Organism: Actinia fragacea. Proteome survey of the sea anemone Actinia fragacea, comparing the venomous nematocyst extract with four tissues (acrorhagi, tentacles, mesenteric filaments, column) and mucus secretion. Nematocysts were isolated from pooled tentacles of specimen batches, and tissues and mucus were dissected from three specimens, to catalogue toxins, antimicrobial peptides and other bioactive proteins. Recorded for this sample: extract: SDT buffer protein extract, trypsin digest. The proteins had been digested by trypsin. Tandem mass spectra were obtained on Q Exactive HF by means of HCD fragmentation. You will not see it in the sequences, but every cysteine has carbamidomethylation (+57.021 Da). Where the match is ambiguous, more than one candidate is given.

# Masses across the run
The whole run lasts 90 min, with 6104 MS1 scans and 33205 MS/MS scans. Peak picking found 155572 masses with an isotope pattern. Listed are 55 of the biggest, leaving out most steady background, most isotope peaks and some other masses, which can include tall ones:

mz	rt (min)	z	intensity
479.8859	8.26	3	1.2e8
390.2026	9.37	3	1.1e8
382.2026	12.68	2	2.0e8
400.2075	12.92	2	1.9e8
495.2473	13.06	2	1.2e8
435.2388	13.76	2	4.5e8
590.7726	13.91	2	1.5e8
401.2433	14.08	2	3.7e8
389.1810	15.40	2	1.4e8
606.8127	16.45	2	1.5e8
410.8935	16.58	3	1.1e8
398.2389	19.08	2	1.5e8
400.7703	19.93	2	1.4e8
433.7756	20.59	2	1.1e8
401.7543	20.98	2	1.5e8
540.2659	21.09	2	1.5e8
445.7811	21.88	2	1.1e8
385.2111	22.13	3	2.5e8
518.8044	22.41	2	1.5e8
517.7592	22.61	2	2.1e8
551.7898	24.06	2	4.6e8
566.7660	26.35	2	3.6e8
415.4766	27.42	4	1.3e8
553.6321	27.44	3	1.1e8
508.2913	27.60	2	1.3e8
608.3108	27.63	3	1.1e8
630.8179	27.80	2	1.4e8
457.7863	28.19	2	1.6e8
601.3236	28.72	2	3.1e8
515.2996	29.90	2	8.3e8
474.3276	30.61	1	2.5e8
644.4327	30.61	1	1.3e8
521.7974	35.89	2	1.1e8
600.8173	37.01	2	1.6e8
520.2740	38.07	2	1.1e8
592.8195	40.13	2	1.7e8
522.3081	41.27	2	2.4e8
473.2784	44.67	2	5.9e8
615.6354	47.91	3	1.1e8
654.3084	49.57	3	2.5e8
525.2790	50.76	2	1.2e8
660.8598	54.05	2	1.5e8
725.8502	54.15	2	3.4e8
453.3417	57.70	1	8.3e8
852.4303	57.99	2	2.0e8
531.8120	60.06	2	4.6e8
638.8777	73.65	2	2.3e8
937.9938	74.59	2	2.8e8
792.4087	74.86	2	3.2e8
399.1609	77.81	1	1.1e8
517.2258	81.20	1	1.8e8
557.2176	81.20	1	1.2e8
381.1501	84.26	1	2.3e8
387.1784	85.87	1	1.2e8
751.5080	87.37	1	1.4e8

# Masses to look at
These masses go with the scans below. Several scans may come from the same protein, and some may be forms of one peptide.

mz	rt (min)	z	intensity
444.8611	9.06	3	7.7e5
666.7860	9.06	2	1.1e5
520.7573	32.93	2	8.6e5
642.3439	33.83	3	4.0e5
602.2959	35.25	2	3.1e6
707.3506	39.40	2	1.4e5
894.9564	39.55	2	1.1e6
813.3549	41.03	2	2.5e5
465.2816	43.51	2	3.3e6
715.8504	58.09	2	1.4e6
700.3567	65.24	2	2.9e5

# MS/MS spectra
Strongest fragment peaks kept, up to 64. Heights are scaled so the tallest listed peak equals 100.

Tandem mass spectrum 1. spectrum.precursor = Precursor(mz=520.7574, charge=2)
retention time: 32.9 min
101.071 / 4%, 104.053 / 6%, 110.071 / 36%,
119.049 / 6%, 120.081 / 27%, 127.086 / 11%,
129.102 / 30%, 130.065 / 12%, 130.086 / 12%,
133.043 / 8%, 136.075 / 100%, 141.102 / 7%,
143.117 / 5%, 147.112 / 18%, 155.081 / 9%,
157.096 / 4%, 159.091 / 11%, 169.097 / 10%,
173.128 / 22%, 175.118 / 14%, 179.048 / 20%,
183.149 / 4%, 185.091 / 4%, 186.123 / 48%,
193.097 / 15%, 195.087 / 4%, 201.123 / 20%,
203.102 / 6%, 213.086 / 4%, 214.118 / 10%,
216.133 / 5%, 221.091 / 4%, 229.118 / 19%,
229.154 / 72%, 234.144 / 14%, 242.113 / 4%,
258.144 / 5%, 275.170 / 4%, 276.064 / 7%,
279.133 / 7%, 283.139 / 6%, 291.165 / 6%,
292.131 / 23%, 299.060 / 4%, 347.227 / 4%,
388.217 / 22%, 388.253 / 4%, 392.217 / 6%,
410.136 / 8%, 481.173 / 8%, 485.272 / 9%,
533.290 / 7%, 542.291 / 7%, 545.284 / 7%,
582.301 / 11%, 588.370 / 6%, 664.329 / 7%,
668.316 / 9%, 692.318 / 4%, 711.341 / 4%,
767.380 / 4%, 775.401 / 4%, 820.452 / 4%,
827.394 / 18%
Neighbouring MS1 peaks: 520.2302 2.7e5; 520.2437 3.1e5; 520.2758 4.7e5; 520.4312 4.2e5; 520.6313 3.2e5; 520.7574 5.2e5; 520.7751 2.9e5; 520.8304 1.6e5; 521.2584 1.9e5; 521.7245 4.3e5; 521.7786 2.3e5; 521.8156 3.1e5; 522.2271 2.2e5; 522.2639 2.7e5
Marked peaks: 136.08 = imm Y | 186.12 = a2 | 129.10 = y1-H2O | 201.12 = y4-NH3++ | 827.39 = y7 | 147.11 = y1 | 234.14 = y2 | 130.09 = y1-NH3 | 214.12 = b2 | 410.14 = internal-YMD | 481.17 = internal-YMDA | 664.33 = y6 | 533.29 = y5 | 104.05 = imm M | 258.14 = y5-H2O++ | 216.13 = y2-H2O | 347.23 = y3
Best candidate: NVYMDAISK (0.99)

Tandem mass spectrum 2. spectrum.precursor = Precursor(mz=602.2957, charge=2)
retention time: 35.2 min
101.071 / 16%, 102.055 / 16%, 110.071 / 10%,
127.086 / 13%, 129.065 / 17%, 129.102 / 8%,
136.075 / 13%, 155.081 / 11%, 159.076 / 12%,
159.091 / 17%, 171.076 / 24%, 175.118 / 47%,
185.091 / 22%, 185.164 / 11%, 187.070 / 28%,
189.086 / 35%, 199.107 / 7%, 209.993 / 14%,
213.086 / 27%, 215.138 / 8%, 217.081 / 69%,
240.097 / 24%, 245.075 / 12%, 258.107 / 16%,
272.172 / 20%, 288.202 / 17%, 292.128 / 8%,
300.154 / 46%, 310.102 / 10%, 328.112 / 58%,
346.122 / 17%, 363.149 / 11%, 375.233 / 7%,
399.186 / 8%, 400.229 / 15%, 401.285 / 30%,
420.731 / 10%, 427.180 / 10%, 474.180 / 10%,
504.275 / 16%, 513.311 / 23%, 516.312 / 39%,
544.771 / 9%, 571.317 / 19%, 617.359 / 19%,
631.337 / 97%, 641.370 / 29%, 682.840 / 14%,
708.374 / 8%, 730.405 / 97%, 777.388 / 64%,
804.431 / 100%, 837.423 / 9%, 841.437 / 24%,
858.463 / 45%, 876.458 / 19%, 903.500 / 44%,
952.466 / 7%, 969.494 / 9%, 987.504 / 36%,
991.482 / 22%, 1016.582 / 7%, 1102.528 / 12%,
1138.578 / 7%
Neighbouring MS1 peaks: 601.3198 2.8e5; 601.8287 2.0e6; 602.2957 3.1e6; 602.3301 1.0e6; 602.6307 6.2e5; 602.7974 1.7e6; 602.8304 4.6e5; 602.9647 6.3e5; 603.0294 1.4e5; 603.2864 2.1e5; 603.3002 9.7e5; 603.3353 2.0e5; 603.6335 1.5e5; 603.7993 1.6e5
Marked peaks: 631.34 = y5 | 730.41 = y6 | 217.08 = b2 | 328.11 = b3-H2O | 175.12 = y1 | 858.46 = y7 | 516.31 = y4 | 987.50 = y8 | 189.09 = a2 | 401.29 = y3 | 240.10 = internal-EQ-H2O | 841.44 = y7-NH3 | 288.20 = y2 | 346.12 = b3 | 101.07 = imm Q | 102.06 = imm E | 258.11 = internal-EQ | 474.18 = b4 | 420.73 = y7-H2O++ | 969.49 = y8-H2O
Best candidate: SEEQVDDILR (0.99)

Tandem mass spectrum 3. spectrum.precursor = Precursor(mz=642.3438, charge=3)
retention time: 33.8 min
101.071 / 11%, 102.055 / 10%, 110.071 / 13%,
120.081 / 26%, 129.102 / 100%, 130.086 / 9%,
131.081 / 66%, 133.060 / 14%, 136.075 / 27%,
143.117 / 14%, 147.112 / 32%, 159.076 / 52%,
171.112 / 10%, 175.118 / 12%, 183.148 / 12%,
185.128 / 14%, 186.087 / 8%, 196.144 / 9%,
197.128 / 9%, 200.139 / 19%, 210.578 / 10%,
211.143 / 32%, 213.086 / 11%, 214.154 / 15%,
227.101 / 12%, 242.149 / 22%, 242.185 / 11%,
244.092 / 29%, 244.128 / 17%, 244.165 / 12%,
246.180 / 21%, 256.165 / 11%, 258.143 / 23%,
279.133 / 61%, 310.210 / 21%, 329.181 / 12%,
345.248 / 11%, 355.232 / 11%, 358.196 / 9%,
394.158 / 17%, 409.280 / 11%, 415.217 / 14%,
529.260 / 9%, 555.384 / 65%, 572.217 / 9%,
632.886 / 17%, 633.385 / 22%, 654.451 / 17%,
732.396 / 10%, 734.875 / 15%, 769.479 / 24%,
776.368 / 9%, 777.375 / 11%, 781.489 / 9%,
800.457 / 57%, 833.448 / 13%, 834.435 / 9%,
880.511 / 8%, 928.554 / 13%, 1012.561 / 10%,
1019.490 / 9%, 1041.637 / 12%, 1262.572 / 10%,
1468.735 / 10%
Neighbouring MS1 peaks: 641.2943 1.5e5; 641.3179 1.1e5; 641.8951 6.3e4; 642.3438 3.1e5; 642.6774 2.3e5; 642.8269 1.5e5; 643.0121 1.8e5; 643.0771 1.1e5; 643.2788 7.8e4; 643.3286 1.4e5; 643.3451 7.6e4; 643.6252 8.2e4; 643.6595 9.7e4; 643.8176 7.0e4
Marked peaks: 129.10 = y1-H2O | 131.08 = a2 | 555.38 = y5 | 159.08 = b2 | 147.11 = y1 | 769.48 = y7 | 258.14 = b3 | 242.15 = internal-AVA | 310.21 = internal-VPL | 246.18 = y2 | 654.45 = y6 | 734.88 = y13++ | 329.18 = b4 | 409.28 = internal-VPLV | 101.07 = imm Q | 345.25 = y3 | 102.06 = imm E | 1468.74 = y13 | 1012.56 = y9 | 130.09 = y1-NH3 | 572.22 = internal-PETED | 834.44 = y15++ | 880.51 = y8-NH3
Best candidate: SAVAKPETEDQDVPLVVK (0.99)

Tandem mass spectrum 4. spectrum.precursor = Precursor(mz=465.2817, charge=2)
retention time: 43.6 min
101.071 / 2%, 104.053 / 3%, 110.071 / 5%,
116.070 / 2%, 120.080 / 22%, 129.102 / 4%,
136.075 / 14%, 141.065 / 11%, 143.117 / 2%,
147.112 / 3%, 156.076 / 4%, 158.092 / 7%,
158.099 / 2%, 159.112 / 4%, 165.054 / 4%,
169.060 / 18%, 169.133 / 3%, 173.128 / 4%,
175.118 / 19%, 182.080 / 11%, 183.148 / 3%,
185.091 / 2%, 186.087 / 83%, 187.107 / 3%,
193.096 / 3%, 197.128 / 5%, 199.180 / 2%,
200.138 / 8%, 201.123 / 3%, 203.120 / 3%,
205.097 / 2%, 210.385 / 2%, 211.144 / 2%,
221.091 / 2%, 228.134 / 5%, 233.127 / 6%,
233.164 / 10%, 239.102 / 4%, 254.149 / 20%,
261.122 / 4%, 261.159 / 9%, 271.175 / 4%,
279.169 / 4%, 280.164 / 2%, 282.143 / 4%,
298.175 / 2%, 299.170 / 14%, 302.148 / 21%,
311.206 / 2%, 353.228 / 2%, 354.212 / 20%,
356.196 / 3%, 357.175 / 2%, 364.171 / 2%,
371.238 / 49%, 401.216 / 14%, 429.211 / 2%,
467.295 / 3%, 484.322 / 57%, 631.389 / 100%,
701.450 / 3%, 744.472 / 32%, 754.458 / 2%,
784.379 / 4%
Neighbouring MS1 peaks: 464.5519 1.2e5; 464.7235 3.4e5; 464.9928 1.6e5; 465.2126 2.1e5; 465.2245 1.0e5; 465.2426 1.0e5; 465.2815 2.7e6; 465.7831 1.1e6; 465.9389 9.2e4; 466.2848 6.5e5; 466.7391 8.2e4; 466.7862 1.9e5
Marked peaks: 631.39 = y5 | 186.09 = b2 | 484.32 = y4 | 371.24 = y3 | 744.47 = y6 | 120.08 = imm F | 354.21 = y3-NH3 | 175.12 = y1 | 169.06 = b2-NH3 | 299.17 = b3 | 233.16 = internal-IF-CO | 261.16 = internal-IF | 200.14 = internal-NI-CO | 158.09 = a2 | 197.13 = internal-PV | 228.13 = internal-NI | 271.18 = a3 | 282.14 = b3-NH3 | 467.30 = y4-NH3 | 169.13 = internal-PV-CO | 183.15 = internal-IP-CO | 429.21 = b4-NH3 | 353.23 = y3-H2O | 211.14 = internal-IP
Best candidate: ANIFIPVR (0.99)

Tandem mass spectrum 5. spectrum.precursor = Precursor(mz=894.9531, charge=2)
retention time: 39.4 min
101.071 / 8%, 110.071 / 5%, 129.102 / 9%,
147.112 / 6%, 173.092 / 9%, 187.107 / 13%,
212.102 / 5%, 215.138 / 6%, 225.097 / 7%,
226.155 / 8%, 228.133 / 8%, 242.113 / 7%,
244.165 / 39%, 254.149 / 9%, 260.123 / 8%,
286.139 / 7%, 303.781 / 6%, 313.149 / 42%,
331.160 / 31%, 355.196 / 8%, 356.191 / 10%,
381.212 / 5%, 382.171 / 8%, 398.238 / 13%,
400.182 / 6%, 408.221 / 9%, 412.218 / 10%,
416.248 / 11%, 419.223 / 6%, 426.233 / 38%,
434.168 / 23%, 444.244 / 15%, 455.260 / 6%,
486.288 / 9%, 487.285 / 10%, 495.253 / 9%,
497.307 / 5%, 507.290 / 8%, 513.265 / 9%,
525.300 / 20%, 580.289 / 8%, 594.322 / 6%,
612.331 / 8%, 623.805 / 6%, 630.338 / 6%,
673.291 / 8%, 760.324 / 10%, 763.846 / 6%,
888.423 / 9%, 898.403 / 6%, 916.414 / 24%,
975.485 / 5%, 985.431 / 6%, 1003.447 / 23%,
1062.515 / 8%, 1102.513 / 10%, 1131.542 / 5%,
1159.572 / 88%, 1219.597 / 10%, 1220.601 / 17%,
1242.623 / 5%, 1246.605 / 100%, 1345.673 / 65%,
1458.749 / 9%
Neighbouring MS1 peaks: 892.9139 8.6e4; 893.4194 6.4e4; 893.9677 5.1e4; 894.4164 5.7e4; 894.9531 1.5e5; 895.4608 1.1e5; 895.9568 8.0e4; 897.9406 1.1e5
Marked peaks: 1246.61 = y12 | 1159.57 = y11 | 1345.67 = y13 | 313.15 = b4-H2O | 244.17 = y2 | 426.23 = b5-H2O | 331.16 = b4 | 525.30 = b6-H2O | 444.24 = b5 | 187.11 = internal-VS | 416.25 = a5 | 487.29 = y5 | 254.15 = internal-GVP | 1458.75 = y14 | 173.09 = b2 | 129.10 = y1-H2O | 673.29 = internal-PSSCLQ | 260.12 = internal-TGT | 612.33 = b7-H2O | 101.07 = imm Q | 1062.52 = y10 | 226.16 = y2-H2O | 580.29 = y11++ | 242.11 = internal-TGT-H2O | 147.11 = y1 | 630.34 = b7 | 215.14 = internal-TI | 623.81 = y12++ | 975.49 = y9 | 212.10 = b3-H2O
Best candidate: ATGTIVSPSSCLQSGVPK (0.90)

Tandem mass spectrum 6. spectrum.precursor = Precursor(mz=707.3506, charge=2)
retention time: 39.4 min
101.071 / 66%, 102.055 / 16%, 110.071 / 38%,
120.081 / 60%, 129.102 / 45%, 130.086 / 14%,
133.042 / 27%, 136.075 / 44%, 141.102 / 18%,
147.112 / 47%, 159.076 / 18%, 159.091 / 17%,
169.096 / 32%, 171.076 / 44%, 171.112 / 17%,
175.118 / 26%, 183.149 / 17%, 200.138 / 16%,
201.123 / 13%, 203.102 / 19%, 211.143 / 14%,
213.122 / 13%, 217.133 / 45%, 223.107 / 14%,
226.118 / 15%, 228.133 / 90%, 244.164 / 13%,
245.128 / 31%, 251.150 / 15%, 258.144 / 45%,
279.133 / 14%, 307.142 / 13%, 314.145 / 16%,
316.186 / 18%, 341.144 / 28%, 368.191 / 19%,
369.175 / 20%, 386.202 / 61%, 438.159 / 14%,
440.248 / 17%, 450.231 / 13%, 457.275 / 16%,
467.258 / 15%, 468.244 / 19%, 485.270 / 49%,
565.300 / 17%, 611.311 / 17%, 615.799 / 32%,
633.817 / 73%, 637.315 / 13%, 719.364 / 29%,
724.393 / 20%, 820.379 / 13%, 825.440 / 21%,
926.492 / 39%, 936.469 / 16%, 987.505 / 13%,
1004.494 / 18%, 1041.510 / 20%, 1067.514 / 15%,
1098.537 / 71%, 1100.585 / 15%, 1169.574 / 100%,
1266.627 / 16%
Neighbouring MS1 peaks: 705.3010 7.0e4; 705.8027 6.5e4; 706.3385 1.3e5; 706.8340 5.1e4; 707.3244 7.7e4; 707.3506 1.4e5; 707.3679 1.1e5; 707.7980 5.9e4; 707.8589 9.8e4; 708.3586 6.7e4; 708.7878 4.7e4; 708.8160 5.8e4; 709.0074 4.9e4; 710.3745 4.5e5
Marked peaks: 1169.57 = y11 | 633.82 = y12++ | 1098.54 = y10 | 120.08 = imm F | 217.13 = a2 | 136.08 = imm Y | 926.49 = y8 | 245.13 = b2 | 341.14 = internal-PAGD | 175.12 = y1 | 825.44 = y7 | 1041.51 = y9 | 724.39 = y6 | 316.19 = internal-TTL | 611.31 = y5 | 1266.63 = y12 | 226.12 = internal-PAG
Best candidate: FPAGDTTLTYTAR (0.99)

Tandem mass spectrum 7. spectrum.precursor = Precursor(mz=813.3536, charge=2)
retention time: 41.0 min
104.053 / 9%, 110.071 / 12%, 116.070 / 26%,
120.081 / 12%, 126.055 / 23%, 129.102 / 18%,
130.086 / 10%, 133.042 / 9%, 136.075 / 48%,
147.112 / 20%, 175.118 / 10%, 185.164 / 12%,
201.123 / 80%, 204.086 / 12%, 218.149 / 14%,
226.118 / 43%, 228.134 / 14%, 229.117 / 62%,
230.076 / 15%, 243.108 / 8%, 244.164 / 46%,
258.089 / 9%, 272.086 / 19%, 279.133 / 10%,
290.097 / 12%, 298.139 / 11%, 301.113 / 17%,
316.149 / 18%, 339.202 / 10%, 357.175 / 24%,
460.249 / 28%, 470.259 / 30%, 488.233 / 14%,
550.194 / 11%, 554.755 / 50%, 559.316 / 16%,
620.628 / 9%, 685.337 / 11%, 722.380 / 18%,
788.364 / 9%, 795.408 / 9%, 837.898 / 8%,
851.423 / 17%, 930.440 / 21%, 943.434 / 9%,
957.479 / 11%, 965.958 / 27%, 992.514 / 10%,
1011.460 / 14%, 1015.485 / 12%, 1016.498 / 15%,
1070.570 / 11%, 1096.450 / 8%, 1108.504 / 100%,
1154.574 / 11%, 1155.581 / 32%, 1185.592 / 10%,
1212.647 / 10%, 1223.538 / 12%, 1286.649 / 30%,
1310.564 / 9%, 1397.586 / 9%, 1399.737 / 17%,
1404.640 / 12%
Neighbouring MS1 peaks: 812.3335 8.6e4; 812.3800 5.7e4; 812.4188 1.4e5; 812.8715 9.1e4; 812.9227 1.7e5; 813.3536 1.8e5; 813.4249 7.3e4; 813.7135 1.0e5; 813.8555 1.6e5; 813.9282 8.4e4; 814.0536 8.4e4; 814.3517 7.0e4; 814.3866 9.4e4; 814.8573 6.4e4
Marked peaks: 1108.50 = y9 | 201.12 = a2 | 229.12 = b2 | 554.76 = y9++ | 136.08 = imm Y | 460.25 = y4 | 147.11 = y1 | 272.09 = internal-SSD-H2O | 316.15 = b3 | 722.38 = y6 | 129.10 = y1-H2O | 851.42 = y7 | 559.32 = y5 | 218.15 = y2 | 1011.46 = y8 | 1223.54 = y10 | 290.10 = internal-SSD | 298.14 = b3-H2O | 550.19 = internal-PCEY | 130.09 = y1-NH3 | 133.04 = imm C(cam) | 1310.56 = y11 | 258.09 = internal-PC | 1397.59 = y12 | 243.11 = internal-NQ
Best candidate: DLSSDPCEYVNQAK (0.99)

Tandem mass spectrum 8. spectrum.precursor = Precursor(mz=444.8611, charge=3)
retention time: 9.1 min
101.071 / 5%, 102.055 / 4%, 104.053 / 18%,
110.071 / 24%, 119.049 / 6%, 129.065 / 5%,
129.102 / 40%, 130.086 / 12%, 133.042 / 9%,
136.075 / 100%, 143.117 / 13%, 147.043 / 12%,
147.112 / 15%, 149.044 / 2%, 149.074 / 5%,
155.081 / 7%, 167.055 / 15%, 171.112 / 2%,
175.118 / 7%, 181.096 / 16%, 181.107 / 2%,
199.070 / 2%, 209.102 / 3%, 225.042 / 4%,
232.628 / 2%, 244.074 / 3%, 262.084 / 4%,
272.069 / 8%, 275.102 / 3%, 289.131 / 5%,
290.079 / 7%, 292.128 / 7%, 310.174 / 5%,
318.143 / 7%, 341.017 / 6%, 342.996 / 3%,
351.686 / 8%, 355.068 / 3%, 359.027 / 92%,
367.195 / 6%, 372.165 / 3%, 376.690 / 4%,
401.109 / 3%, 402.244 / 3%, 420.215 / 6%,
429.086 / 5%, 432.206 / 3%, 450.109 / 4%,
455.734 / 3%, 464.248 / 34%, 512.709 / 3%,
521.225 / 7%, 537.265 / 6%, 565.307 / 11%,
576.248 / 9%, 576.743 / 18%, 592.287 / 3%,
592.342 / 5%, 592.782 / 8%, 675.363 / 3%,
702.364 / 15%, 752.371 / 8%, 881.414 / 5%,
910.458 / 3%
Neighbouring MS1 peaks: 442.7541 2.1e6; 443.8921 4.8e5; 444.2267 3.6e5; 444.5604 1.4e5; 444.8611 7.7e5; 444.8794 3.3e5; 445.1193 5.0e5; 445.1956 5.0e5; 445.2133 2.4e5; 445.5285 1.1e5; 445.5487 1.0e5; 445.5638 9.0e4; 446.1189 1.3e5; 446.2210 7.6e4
Marked peaks: 136.08 = imm Y | 129.10 = y1-H2O | 464.25 = y4 | 576.74 = y9-NH3++ | 147.11 = y1 | 130.09 = y1-NH3 | 576.25 = y9-H2O++ | 133.04 = imm C(cam) | 752.37 = y6 | 521.23 = y8++ | 292.13 = b2 | 318.14 = internal-PGY | 367.20 = y3 | 592.34 = y5 | 881.41 = y7 | 101.07 = imm Q | 310.17 = y2 | 102.06 = imm E | 376.69 = y6++ | 450.11 = internal-CEC | 432.21 = y7-H2O++ | 512.71 = y8-NH3++ | 275.10 = b2-NH3 | 232.63 = y4++
Best candidate: YQCECKPGYK (0.99)

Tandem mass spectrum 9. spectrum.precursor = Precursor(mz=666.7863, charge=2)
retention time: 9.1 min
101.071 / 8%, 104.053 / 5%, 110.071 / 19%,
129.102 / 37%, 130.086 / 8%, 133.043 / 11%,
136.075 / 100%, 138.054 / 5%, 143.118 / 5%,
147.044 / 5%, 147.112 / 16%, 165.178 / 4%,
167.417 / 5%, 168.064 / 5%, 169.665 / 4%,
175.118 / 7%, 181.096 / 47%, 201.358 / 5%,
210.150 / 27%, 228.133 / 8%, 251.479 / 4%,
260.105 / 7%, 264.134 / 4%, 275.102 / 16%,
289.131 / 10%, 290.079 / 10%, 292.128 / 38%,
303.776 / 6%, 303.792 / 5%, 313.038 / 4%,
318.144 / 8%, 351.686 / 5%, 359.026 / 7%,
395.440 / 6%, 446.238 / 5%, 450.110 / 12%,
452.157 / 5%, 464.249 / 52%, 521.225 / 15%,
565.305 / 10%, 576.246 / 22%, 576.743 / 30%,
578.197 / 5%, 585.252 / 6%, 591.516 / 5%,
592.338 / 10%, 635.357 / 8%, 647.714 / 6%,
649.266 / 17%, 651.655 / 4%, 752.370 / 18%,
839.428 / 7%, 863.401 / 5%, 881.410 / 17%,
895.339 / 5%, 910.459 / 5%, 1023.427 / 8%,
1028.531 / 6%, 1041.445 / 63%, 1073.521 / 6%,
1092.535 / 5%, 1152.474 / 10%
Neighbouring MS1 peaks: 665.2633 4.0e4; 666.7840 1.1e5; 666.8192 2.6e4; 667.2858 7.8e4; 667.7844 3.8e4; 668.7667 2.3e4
The same neutral mass as scan 8, in a different charge state and at about the same time. Shared peaks include that scan's b2, y1, y4, y5, y6, y7 and y8++.
Marked peaks: 136.08 = imm Y | 1041.45 = y8 | 464.25 = y4 | 292.13 = b2 | 129.10 = y1-H2O | 576.74 = y9-NH3++ | 576.25 = y9-H2O++ | 752.37 = y6 | 881.41 = y7 | 147.11 = y1 | 275.10 = b2-NH3 | 521.23 = y8++ | 450.11 = internal-CEC | 133.04 = imm C(cam) | 290.08 = internal-CE | 1152.47 = y9-NH3 | 289.13 = internal-CK | 592.34 = y5 | 1023.43 = y8-H2O | 101.07 = imm Q | 318.14 = internal-PGY | 130.09 = y1-NH3 | 585.25 = y9++ | 446.24 = y4-H2O | 863.40 = y7-H2O | 452.16 = b3 | 264.13 = a2
Best candidate: YQCECKPGYK (0.99)

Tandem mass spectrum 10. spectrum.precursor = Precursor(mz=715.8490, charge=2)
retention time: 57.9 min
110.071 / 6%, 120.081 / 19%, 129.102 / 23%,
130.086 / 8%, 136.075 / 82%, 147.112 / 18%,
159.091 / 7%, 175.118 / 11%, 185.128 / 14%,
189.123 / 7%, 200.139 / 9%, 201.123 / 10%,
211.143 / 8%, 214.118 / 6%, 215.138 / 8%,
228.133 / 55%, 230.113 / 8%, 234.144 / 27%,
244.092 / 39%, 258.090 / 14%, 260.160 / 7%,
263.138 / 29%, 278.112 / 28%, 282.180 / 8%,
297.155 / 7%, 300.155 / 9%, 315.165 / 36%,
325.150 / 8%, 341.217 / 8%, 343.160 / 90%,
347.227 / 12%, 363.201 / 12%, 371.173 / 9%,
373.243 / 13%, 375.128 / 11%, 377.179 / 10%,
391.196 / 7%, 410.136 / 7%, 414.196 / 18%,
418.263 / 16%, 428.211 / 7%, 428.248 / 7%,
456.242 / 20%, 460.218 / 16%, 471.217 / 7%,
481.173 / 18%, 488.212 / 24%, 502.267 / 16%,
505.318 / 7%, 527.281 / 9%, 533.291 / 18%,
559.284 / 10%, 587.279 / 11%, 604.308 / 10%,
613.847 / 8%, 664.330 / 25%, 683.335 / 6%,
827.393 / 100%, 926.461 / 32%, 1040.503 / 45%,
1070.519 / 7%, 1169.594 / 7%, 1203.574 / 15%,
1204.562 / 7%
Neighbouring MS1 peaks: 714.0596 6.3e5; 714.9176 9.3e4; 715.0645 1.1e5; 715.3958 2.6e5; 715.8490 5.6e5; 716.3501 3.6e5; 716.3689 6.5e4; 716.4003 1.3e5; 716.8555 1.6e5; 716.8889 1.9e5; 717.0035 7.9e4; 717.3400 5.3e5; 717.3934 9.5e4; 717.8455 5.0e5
Relative to scan 1, this peptide measures about 390.18 Da heavier. Recurring here: that scan's y1, y2, y3, y5, y6 and y7. Moved by the same mass: scan 1's b2 to 604.31 (b6 here).
Marked peaks: 827.39 = y7 | 136.08 = imm Y | 228.13 = b3 | 1040.50 = y9 | 926.46 = y8 | 263.14 = internal-VY | 278.11 = internal-YN | 234.14 = y2 | 664.33 = y6 | 488.21 = b5-NH3 | 129.10 = y1-H2O | 414.20 = y7++ | 533.29 = y5 | 147.11 = y1 | 481.17 = internal-YMDA | 418.26 = y4 | 1203.57 = y10 | 185.13 = internal-AI | 347.23 = y3 | 363.20 = a4 | 587.28 = b6-NH3 | 604.31 = b6 | 201.12 = internal-IS | 377.18 = internal-YNV | 300.16 = internal-DAI | 200.14 = a3 | 130.09 = y1-NH3 | 410.14 = internal-YMD | 391.20 = b4 | 214.12 = internal-NV
Best candidate: GGLYNVYMDAISK (0.99)

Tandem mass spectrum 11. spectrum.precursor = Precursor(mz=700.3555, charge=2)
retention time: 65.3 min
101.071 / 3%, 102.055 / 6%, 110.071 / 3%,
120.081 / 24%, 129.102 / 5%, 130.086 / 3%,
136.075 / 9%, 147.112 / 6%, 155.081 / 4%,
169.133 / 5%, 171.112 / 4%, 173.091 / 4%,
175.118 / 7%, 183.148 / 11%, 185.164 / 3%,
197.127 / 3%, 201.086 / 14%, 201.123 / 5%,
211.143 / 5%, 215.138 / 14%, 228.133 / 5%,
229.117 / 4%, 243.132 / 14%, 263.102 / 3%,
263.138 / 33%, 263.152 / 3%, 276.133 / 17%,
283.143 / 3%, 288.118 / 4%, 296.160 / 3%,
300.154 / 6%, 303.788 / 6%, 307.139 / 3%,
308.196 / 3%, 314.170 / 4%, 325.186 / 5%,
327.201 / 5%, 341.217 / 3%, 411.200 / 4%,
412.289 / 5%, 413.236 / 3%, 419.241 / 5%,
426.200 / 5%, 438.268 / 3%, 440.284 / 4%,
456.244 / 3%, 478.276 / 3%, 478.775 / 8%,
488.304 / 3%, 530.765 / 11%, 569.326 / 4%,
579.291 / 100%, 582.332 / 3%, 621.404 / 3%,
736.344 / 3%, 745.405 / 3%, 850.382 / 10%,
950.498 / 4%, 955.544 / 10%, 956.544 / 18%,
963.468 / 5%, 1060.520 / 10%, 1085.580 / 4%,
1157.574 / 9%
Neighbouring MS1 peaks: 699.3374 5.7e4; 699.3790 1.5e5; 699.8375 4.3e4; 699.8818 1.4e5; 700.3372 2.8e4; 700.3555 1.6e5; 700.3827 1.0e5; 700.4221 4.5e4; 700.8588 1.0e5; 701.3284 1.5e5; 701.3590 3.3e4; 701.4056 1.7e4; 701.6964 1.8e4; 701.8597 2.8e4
Marked peaks: none made
Best candidate: no reliable match

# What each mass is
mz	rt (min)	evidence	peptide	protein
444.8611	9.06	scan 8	YQCECKPGYK	Sushi, von Willebrand factor type A, EGF and pentraxin domain-containing protein 1-like (A0A6P8HQJ9)
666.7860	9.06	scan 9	YQCECKPGYK	Sushi, von Willebrand factor type A, EGF and pentraxin domain-containing protein 1-like (A0A6P8HQJ9)
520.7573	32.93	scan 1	NVYMDAISK	Dolichyl-diphosphooligosaccharide--protein glycosyltransferase subunit 1 (A0A6P8HEY9)
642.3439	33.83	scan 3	SAVAKPETEDQDVPLVVK	Dolichyl-diphosphooligosaccharide--protein glycosyltransferase subunit 1 (A0A6P8HEY9)
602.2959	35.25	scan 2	SEEQVDDILR	Myosin regulatory light chain 12B-like (A0A6P8HJB2)
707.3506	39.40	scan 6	FPAGDTTLTYTAR	Sushi, von Willebrand factor type A, EGF and pentraxin domain-containing protein 1-like (A0A6P8HQJ9)
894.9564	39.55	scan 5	ATGTIVSPSSCLQSGVPK	Sushi, von Willebrand factor type A, EGF and pentraxin domain-containing protein 1-like (A0A6P8HQJ9)
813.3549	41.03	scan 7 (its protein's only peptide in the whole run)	DLSSDPCEYVNQAK	Arylsulfatase I-like (A0A6P8H1M5) (rests on one peptide)
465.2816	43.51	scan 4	ANIFIPVR	Sushi, von Willebrand factor type A, EGF and pentraxin domain-containing protein 1-like (A0A6P8HQJ9)
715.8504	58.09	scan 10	GGLYNVYMDAISK	Dolichyl-diphosphooligosaccharide--protein glycosyltransferase subunit 1 (A0A6P8HEY9)
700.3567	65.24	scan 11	no label	-

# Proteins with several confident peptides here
- Scans 1, 3 and 10: 3 peptides of Dolichyl-diphosphooligosaccharide--protein glycosyltransferase subunit 1 (LOC116290634, A0A6P8HEY9, Actinia tenebrosa). These scans cover residues 81-98 and 486-498 of its 603 residues.
- Scans 4, 5, 6, 8 and 9: 4 peptides of Sushi, von Willebrand factor type A, EGF and pentraxin domain-containing protein 1-like (LOC116291852, A0A6P8HQJ9, Actinia tenebrosa). These scans cover residues 115-122, 500-509, 529-546 and 704-716 of its 3515 residues.